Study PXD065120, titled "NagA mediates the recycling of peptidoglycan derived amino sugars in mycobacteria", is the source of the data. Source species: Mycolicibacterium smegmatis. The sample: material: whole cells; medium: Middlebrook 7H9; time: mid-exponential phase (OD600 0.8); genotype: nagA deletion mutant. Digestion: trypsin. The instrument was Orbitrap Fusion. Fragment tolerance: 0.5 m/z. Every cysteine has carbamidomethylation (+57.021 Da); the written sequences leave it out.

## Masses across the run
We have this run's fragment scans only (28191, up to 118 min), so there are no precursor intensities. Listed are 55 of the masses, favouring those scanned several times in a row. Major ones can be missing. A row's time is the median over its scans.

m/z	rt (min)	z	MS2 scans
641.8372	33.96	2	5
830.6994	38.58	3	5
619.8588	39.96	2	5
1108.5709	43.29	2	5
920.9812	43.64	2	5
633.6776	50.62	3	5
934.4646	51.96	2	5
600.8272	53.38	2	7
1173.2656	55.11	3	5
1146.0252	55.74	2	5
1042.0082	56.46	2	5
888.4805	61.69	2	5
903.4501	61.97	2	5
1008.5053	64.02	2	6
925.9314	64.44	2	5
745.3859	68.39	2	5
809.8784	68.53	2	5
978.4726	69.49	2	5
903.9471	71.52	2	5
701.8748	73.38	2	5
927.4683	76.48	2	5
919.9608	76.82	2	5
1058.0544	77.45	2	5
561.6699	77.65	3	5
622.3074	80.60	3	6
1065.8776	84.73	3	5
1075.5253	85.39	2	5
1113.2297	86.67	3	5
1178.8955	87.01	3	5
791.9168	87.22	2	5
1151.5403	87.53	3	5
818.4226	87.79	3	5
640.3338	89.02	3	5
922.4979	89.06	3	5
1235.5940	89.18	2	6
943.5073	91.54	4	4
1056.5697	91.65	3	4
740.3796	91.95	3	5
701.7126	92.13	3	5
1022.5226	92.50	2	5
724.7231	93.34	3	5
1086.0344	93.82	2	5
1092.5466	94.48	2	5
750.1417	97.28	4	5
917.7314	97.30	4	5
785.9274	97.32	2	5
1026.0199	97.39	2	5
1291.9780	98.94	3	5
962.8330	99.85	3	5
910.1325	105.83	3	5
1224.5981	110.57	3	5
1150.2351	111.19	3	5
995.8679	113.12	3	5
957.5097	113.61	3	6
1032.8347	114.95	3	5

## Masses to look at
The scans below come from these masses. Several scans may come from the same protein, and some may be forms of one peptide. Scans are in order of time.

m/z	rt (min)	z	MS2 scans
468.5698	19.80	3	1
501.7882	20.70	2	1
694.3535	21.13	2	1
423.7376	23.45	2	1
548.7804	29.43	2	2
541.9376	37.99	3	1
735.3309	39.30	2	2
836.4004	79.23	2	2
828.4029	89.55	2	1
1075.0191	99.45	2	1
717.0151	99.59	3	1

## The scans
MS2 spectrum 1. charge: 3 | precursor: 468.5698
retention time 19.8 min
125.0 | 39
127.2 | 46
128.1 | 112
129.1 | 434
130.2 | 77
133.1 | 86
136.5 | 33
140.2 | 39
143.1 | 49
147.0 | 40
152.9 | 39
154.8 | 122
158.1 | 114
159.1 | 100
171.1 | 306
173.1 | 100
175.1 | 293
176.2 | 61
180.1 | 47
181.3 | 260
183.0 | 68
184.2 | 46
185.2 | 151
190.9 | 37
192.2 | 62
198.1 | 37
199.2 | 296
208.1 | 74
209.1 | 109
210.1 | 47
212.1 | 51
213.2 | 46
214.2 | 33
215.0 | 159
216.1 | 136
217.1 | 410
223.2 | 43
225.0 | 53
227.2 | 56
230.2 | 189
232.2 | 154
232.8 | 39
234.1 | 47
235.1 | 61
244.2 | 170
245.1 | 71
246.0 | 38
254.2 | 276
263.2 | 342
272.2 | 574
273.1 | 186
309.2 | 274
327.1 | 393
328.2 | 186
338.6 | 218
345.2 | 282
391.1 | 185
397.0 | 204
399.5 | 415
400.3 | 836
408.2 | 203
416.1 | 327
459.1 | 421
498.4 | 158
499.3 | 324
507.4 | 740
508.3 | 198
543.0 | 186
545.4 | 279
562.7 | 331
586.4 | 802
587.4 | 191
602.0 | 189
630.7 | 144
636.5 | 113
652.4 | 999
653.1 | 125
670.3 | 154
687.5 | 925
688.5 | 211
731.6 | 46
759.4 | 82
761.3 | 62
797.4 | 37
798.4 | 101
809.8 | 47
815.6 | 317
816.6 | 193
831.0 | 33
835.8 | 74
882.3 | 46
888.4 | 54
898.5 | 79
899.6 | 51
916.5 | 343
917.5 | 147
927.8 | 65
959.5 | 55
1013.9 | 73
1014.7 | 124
Peak labels:
- y1 +R, 175.1
- y2 +P, 272.2
- y3 +K, 400.3
- y4 +V, 499.3
- y5 +S, 586.4
- y6 +T, 687.5
- y6+++, 230.2
- y7 +Q, 815.6
- y7++, 408.2
- y8 +T, 916.5
- y8++, 459.1
- y9++ +P, 507.4
- b2 +M[Oxidation]D, 263.2
- b3 +Q, 391.1
- y1-NH3, 158.1
- y2-H2O, 254.2
- y8-H2O, 898.5
- b8-NH3, 888.4
- a2, 235.1
- y5 13C, 587.4
- y6 13C, 688.5
- y7 13C, 816.6
- y8-H2O 13C, 899.6
- y8 13C, 917.5
Top hit: M[Oxidation]DQPTQTSVKPR 0.99
Source protein: 3-isopropylmalate dehydratase large subunit (leuC, A0QUY9)

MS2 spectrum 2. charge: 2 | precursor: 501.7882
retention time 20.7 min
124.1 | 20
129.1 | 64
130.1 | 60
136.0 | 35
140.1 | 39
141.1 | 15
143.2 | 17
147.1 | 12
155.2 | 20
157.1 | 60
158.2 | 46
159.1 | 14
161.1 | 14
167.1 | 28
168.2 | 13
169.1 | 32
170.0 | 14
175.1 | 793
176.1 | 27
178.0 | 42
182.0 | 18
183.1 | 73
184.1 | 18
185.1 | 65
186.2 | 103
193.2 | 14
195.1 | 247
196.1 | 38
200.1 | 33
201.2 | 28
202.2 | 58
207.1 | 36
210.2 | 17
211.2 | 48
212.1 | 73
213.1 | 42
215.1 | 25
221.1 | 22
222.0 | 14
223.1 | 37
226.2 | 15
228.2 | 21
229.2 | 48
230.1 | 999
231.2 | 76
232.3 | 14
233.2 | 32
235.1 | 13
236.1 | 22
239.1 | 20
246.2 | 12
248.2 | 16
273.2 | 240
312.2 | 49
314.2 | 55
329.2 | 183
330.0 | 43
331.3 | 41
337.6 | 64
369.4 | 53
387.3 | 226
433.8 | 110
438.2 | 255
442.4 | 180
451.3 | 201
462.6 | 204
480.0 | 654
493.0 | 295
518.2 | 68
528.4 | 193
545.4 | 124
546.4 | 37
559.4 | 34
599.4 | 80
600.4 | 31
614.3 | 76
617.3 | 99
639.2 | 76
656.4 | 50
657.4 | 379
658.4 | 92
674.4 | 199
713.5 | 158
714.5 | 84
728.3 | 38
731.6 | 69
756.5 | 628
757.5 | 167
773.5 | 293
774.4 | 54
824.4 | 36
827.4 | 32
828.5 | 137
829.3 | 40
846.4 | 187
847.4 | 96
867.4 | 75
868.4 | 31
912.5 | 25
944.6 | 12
Peak labels:
- y1 +R, 175.1
- y2 +R, 331.3
- y4 +TL, 545.4
- y4++, 273.2
- y5 +E, 674.4
- y6 +V, 773.5
- y6++, 387.3
- y7++ +Q, 451.3
- b2 +TQ, 230.1
- b3 +V, 329.2
- b5 +ET, 559.4
- b7 +LR, 828.5
- y1-H2O, 157.1
- y2-NH3, 314.2
- y4-NH3, 528.4
- y5-H2O, 656.4
- y7-H2O++, 442.4
- b2-H2O, 212.1
- b3-NH3, 312.2
- a2, 202.2
- precursor-H2O++, 493.0
- y4 13C, 546.4
- y6 13C, 774.4
Top hit: TQVETLRR 0.99
Source protein: 3-isopropylmalate dehydratase large subunit (leuC, A0QUY9)

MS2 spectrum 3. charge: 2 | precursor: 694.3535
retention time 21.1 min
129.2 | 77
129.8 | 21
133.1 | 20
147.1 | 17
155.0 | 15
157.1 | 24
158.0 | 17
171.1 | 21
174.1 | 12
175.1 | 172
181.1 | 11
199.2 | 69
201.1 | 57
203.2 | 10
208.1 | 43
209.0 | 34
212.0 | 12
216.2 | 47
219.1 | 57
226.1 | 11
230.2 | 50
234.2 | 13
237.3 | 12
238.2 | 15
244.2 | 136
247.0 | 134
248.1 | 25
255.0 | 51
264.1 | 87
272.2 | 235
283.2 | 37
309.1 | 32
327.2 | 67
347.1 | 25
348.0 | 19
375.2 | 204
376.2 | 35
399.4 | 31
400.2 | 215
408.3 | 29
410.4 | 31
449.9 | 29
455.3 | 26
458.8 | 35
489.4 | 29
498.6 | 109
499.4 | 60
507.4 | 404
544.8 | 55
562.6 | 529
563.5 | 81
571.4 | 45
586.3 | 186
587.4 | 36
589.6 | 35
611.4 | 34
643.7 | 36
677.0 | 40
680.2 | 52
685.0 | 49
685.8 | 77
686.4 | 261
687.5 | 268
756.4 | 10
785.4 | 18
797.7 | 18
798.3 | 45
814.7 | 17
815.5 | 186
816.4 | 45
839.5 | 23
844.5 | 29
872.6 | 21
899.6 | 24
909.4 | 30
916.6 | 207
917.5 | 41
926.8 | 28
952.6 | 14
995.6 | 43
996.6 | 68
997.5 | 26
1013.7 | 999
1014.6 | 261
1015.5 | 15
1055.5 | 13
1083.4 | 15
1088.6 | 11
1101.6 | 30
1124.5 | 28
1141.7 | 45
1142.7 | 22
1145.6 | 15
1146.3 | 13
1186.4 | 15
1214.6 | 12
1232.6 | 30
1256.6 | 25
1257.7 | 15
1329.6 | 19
Relative to scan 1, the neutral mass is about 16.00 Da lighter. Shared peaks include that scan's y4, y5, y6, y7, y7++, y8, y8++ and y9++. Shifted by that mass: that scan's b2 to 247.0, b3 to 375.2.
Peak labels:
- y1 +R, 175.1
- y2 +P, 272.2
- y3 +K, 400.2
- y4 +V, 499.4
- y5 +S, 586.3
- y6 +T, 687.5
- y7 +Q, 815.5
- y7++, 408.3
- y8 +T, 916.6
- y8++, 458.8
- y9 +P, 1013.7
- y9++, 507.4
- y10 +Q, 1141.7
- y10++, 571.4
- y11 +D, 1256.6
- b2 +MD, 247.0
- b3 +Q, 375.2
- y1-H2O, 157.1
- y8-NH3, 899.6
- y9-H2O, 995.6
- y9-NH3, 996.6
- y9-H2O++, 498.6
- y10-H2O++, 562.6
- b4-NH3, 455.3
- a2, 219.1
- a3, 347.1
- b3 13C, 376.2
- y5 13C, 587.4
- y7 13C, 816.4
- y8 13C, 917.5
- y9-NH3 13C, 997.5
- y9 13C, 1014.6
- y10 13C, 1142.7
- y11 13C, 1257.7
Top hit: MDQPTQTSVKPR 0.99
Source protein: 3-isopropylmalate dehydratase large subunit (leuC, A0QUY9)

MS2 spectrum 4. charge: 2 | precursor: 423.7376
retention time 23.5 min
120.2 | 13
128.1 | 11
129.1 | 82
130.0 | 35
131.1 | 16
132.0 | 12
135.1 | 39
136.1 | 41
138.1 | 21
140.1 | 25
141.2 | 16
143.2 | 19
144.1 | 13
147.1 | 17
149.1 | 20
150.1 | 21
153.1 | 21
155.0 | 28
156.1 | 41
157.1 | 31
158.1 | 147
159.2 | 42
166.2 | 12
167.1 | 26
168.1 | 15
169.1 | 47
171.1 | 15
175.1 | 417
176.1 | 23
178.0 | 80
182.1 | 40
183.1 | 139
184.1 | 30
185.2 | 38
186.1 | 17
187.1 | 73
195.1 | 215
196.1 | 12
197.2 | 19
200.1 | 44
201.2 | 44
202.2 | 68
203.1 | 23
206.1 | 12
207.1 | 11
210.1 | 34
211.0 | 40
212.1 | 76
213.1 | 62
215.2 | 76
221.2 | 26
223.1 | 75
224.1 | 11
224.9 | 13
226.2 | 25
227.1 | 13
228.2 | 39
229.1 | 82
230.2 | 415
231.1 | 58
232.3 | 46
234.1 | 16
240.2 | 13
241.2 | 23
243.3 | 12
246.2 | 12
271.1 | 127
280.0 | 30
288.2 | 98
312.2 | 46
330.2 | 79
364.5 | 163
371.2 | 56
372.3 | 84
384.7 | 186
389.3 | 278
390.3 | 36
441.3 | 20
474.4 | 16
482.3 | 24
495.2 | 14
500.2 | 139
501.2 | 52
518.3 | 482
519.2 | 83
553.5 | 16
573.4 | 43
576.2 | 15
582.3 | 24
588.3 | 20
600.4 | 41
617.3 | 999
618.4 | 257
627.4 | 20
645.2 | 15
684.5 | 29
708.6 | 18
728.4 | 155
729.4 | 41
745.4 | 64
Relative to scan 2, this peptide measures about 156.10 Da lighter. Recurring here: scan 2's b2 and y1. Shifted by that mass: that scan's y4 to 389.3 (y3 here), y5 to 518.3 (y4 here), y6 to 617.3 (y5 here).
Peak labels:
- y1 +R, 175.1
- y2 +L, 288.2
- y3 +T, 389.3
- y4 +E, 518.3
- y5 +V, 617.3
- y6 +Q, 745.4
- b2 +TQ, 230.2
- y1-NH3, 158.1
- y2-NH3, 271.1
- y3-NH3, 372.3
- y4-H2O, 500.2
- y5-NH3, 600.4
- y6-NH3, 728.4
- b2-H2O, 212.1
- b3-NH3, 312.2
- b4-NH3, 441.3
- a2, 202.2
- y3 13C, 390.3
- y4 13C, 519.2
- y5 13C, 618.4
- y6-NH3 13C, 729.4
Top hit: TQVETLR 0.99
Source protein: 3-isopropylmalate dehydratase large subunit (leuC, A0QUY9)

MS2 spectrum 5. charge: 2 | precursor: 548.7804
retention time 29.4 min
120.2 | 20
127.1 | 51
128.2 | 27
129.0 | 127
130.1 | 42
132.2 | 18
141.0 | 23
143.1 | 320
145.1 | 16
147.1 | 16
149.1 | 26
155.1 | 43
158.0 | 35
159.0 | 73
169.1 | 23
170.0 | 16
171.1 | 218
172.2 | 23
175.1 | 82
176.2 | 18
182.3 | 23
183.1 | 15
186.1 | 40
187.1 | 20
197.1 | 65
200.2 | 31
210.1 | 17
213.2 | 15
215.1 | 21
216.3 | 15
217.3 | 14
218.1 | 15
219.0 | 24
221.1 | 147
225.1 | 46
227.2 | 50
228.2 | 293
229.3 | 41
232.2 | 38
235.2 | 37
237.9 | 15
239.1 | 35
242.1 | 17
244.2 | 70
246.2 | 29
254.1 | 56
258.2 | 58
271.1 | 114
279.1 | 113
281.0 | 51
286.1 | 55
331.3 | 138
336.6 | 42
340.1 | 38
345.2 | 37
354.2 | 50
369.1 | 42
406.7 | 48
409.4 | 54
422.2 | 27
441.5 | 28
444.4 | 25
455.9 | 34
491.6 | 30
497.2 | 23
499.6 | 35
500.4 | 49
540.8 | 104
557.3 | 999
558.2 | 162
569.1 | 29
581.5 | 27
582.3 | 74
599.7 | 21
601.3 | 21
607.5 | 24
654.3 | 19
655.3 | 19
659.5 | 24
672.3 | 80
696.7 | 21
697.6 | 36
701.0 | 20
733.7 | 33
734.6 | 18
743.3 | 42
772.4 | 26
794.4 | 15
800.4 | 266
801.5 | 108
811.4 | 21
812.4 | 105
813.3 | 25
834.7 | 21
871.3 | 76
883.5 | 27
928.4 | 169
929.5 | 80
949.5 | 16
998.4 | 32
Peak labels:
- y1 +R, 175.1
- y2 +A, 246.2
- y3 +V, 345.2
- y4 +V, 444.4
- y5 +H, 581.5
- y7 +DD, 811.4
- b2 +VW, 286.1
- y1-NH3, 158.0
- y2-H2O, 228.2
- a2, 258.2
- imm. W, 159.0
Top hit: VWDDHVVAR 0.90
Source protein: 3-isopropylmalate dehydratase large subunit (leuC, A0QUY9)

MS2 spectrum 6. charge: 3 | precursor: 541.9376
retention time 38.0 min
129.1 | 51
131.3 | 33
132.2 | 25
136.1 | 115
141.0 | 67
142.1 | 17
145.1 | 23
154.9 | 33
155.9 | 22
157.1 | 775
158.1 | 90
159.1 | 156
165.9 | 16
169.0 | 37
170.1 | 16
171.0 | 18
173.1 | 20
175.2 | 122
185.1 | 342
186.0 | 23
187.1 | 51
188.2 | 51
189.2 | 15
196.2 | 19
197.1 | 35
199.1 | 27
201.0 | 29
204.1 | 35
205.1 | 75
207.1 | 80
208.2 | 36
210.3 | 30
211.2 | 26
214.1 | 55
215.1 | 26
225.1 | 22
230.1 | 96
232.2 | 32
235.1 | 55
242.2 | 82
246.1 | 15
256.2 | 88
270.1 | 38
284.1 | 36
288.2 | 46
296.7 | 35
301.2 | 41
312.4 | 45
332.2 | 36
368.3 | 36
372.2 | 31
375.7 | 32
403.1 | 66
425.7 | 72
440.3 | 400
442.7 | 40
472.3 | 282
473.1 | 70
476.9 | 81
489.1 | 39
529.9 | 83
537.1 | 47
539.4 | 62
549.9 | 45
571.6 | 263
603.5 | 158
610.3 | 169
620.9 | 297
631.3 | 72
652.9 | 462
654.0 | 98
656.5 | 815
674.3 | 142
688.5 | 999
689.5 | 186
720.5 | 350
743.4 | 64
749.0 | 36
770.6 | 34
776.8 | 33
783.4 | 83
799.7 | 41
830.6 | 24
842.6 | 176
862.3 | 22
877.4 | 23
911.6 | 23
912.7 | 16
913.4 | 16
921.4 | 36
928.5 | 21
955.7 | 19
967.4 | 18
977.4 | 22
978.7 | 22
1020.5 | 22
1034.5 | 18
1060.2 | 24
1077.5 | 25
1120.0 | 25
Peak labels:
- y1 +R, 175.2
- y6, 674.3
- y7 +R, 830.6
- y8++ +L, 472.3
- y9++ +D, 529.9
- y12++ +AYM[Oxidation], 720.5
- b2 +AL, 185.1
- b3 +A, 256.2
- a2 or y1-H2O, 157.1
- y10++ or b11++, 603.5
- imm. Y, 136.1
Top hit: ALAYM[Oxidation]DLRPGTPM[Oxidation]R 0.98
Source protein: 3-isopropylmalate dehydratase large subunit (leuC, A0QUY9)

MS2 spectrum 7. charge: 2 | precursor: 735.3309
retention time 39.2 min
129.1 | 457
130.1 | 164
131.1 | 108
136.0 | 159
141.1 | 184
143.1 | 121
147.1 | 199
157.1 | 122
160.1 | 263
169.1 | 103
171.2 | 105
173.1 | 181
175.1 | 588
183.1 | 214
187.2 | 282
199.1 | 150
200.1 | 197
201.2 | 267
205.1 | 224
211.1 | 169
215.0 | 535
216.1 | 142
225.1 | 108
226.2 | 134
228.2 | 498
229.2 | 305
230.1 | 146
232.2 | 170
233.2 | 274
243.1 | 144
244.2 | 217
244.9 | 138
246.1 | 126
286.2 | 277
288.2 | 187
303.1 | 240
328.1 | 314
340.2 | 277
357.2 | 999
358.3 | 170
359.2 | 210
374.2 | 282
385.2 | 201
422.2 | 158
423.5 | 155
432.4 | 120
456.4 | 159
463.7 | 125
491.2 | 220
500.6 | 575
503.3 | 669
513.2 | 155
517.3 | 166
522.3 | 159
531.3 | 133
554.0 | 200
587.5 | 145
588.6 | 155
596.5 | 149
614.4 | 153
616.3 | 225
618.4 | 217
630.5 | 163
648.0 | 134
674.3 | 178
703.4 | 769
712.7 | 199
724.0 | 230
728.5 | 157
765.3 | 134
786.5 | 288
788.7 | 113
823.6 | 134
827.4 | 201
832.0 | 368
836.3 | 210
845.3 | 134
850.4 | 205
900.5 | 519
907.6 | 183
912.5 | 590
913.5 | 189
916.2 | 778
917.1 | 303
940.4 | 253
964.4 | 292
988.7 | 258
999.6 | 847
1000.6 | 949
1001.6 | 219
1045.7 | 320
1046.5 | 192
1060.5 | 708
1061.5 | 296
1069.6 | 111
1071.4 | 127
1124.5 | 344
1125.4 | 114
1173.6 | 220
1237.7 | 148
Peak labels:
- y1 +R, 175.1
- y2 +A, 246.1
- y3 +G, 303.1
- y4 +A, 374.2
- y5 +E, 503.3
- y6 +I, 616.3
- y7 +S, 703.4
- y8 +M[Oxidation], 850.4
- y9 +N, 964.4
- y10 +C, 1124.5
- y11 +I, 1237.7
- b2 +MT, 233.2
- y1-H2O, 157.1
- y2-H2O, 228.2
- y3-NH3, 286.2
- y4-NH3, 357.2
- b2-H2O, 215.0
- b3-H2O, 328.1
- b7-H2O, 836.3
- a2, 205.1
- y4-NH3 13C, 358.3
- y10 13C, 1125.4
Top hit: MTICNM[Oxidation]SIEAGAR 0.99
Source protein: 3-isopropylmalate dehydratase large subunit (leuC, A0QUY9)

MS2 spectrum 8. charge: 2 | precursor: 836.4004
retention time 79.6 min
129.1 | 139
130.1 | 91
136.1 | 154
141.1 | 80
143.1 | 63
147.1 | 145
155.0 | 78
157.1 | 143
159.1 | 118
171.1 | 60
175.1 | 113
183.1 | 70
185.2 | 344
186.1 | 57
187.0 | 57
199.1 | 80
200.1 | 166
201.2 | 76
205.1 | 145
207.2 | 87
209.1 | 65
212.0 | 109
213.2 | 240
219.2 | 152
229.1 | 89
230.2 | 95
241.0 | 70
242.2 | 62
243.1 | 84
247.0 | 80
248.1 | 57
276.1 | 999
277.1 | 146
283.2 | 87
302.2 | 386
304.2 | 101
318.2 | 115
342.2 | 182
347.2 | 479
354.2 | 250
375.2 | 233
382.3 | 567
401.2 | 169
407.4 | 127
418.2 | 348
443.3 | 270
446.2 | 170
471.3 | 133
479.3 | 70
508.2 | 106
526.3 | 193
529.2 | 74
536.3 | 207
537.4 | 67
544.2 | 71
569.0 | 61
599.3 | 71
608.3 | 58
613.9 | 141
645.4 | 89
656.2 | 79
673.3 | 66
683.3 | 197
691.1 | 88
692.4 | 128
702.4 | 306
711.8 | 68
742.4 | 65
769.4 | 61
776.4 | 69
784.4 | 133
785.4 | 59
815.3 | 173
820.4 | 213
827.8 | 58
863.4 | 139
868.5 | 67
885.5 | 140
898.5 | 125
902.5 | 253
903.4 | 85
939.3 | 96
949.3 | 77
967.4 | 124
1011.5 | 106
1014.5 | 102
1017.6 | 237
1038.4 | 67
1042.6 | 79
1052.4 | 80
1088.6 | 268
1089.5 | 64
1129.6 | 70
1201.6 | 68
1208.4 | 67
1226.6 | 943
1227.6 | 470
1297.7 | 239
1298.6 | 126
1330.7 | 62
Peak labels:
- y1 +K, 147.1
- y3 +FL, 407.4
- y4 +E, 536.3
- y5 +F, 683.3
- y6 +T, 784.4
- y7 +T, 885.5
- y7++, 443.3
- y8 +E, 1014.5
- y9 +D, 1129.6
- y10 +P, 1226.6
- y10++, 613.9
- y11 +A, 1297.7
- b2 +AG, 129.1
- b3 +M[Oxidation], 276.1
- b4 +V, 375.2
- b5 +A, 446.2
- y7-NH3, 868.5
- b8-H2O, 769.4
- a4, 347.2
- a5, 418.2
- y4 13C, 537.4
- y6 13C, 785.4
- y10 13C, 1227.6
- y11 13C, 1298.6
Top hit: AGM[Oxidation]VAPDETTFEFLK 0.99
Source protein: 3-isopropylmalate dehydratase large subunit (leuC, A0QUY9)

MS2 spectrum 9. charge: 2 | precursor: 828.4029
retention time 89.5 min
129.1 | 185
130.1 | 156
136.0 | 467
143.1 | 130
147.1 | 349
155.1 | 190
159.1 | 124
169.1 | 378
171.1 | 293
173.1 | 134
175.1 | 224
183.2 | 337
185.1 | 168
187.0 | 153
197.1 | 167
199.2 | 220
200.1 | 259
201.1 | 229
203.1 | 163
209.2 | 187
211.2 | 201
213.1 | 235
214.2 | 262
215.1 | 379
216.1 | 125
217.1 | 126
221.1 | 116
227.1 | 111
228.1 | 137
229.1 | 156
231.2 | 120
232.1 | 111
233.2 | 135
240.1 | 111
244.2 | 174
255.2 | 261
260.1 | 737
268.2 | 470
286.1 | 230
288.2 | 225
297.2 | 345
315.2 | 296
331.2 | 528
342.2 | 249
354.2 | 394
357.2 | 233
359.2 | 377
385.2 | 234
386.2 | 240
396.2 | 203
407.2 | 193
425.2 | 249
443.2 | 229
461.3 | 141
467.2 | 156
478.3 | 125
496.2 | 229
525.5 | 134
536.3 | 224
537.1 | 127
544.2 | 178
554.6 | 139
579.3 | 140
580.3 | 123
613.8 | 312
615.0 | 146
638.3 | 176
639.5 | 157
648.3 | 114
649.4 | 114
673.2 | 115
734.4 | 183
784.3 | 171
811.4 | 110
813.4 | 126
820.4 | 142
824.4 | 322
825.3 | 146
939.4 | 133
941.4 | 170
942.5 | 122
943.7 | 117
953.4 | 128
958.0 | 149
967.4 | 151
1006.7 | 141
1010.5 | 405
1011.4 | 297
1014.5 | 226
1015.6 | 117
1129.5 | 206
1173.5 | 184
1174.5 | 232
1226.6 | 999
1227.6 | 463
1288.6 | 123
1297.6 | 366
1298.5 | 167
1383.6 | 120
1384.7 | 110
Relative to scan 8, this peptide measures about 15.99 Da lighter. The peaks in common include that scan's y3, y4, y7++, y8, y9, y10, y10++ and y11. Moved by the same mass: that scan's b3 to 260.1, b4 to 359.2.
Peak labels:
- y1 +K, 147.1
- y3 +FL, 407.2
- y4 +E, 536.3
- y7++ +TTF, 443.2
- y8 +E, 1014.5
- y9 +D, 1129.5
- y10 +P, 1226.6
- y10++, 613.8
- y11 +A, 1297.6
- y11++, 649.4
- b2 +AG, 129.1
- b3 +M, 260.1
- b4 +V, 359.2
- a4, 331.2
- y8 13C, 1015.6
- y10 13C, 1227.6
- y11 13C, 1298.5
Top hit: AGMVAPDETTFEFLK 0.99
Source protein: 3-isopropylmalate dehydratase large subunit (leuC, A0QUY9)

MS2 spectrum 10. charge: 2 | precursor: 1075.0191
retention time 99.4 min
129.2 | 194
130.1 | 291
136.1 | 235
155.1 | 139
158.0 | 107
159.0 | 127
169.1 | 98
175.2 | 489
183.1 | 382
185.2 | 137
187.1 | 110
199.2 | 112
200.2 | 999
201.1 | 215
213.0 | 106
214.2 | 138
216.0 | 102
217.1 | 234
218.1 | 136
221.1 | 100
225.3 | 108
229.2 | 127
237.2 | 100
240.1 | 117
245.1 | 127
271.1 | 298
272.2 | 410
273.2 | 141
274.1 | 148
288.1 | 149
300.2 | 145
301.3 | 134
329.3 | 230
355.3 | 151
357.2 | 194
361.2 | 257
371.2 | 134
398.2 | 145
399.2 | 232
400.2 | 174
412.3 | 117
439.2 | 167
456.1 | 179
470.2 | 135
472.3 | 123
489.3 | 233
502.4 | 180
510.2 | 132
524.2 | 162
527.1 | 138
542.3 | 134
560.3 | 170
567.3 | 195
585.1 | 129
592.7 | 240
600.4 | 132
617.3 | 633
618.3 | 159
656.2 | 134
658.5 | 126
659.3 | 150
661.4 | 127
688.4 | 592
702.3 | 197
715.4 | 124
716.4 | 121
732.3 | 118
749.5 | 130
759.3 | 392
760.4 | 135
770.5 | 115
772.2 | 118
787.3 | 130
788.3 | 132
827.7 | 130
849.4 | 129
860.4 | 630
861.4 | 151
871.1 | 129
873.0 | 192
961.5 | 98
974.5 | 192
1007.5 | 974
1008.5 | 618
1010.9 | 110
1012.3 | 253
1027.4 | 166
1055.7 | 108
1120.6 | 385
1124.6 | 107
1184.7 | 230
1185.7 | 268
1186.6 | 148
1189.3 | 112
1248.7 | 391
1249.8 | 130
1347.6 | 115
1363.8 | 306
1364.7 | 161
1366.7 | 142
Peak labels:
- y1 +R, 175.2
- y2 +W, 361.2
- y3 +Q, 489.3
- y4 +A, 560.3
- y5 +G, 617.3
- y6 +A, 688.4
- y7 +A, 759.3
- y8 +T, 860.4
- y9 +F, 1007.5
- y10 +I, 1120.6
- y11 +Q, 1248.7
- y12 +D, 1363.8
- b2 +AQ, 200.2
- b3 +A, 271.1
- y5-NH3, 600.4
- b2-NH3, 183.1
- b5-NH3, 470.2
- b7-NH3, 656.2
- b11-H2O, 1124.6
- imm. W, 159.0
- y5 13C, 618.3
- y7 13C, 760.4
- y8 13C, 861.4
- y9 13C, 1008.5
- y11 13C, 1249.8
- y12 13C, 1364.7
Top hit: AQAESEGLDQIFTAAGAQWR 0.99
Source protein: 3-isopropylmalate dehydratase large subunit (leuC, A0QUY9)

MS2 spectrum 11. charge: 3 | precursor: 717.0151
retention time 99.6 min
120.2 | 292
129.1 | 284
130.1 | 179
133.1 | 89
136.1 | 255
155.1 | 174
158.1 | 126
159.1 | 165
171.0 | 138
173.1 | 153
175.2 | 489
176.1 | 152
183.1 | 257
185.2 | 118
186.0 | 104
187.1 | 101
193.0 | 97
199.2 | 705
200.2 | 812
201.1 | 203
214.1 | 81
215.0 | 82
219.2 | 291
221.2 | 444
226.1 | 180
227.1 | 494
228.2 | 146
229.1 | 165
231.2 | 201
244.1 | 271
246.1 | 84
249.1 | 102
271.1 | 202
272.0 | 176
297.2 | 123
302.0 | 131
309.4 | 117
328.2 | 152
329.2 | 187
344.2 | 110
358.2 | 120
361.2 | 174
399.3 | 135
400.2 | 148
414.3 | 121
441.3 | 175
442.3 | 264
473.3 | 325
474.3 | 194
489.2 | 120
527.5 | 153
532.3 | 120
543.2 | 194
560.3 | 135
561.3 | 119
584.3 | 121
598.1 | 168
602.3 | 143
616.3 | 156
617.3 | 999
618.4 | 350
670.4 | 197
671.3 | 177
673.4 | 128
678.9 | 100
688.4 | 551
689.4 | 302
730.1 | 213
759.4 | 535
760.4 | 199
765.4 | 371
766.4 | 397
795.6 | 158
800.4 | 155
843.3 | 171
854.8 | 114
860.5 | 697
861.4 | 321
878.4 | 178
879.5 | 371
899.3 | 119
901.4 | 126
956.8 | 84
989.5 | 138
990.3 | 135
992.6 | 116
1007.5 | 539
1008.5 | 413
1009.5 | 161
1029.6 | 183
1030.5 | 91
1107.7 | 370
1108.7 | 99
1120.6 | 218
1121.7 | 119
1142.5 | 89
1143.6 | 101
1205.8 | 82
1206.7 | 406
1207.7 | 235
The same neutral mass as scan 10, in a different charge state and at about the same time. Recurring here: scan 10's y3, y4, y5, y6, y7, y8, y9 and y10.
Peak labels:
- y1 +R, 175.2
- y2 +W, 361.2
- y3 +Q, 489.2
- y4 +A, 560.3
- y5 +G, 617.3
- y6 +A, 688.4
- y7 +A, 759.4
- y8 +T, 860.5
- y9 +F, 1007.5
- y10 +I, 1120.6
- b2 +AQ, 200.2
- b3 +A, 271.1
- b4 +E, 400.2
- b6 +SE, 616.3
- b7 +G, 673.4
- b9 +LD, 901.4
- b10 +Q, 1029.6
- b11 +I, 1142.5
- b16++, 795.6
- y1-NH3, 158.1
- y2-NH3, 344.2
- b2-NH3, 183.1
- imm. F, 120.2
- imm. W, 159.1
- y5 13C, 618.4
- y6 13C, 689.4
- y7 13C, 760.4
- y8 13C, 861.4
- y9 13C, 1008.5
- b10 13C, 1030.5
- y10 13C, 1121.7
Top hit: AQAESEGLDQIFTAAGAQWR 0.99
Source protein: 3-isopropylmalate dehydratase large subunit (leuC, A0QUY9)

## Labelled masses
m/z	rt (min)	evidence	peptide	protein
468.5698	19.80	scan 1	M[Oxidation]DQPTQTSVKPR	leuC
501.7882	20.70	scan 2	TQVETLRR	leuC
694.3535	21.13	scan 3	MDQPTQTSVKPR	leuC
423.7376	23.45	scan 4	TQVETLR	leuC
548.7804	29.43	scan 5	VWDDHVVAR	leuC
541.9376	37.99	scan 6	ALAYM[Oxidation]DLRPGTPM[Oxidation]R	leuC
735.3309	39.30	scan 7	MTICNM[Oxidation]SIEAGAR	leuC
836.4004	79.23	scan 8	AGM[Oxidation]VAPDETTFEFLK	leuC
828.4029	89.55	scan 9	AGMVAPDETTFEFLK	leuC
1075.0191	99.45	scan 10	AQAESEGLDQIFTAAGAQWR	leuC
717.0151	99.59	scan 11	AQAESEGLDQIFTAAGAQWR	leuC

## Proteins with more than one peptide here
- Scans 1, 2, 3, 4, 5, 6, 7, 8, 9, 10 and 11: 8 peptides of 3-isopropylmalate dehydratase large subunit (leuC, A0QUY9). These scans cover residues 1-12, 18-26, 95-102, 231-258, 336-349 and 398-417 of its 484 residues.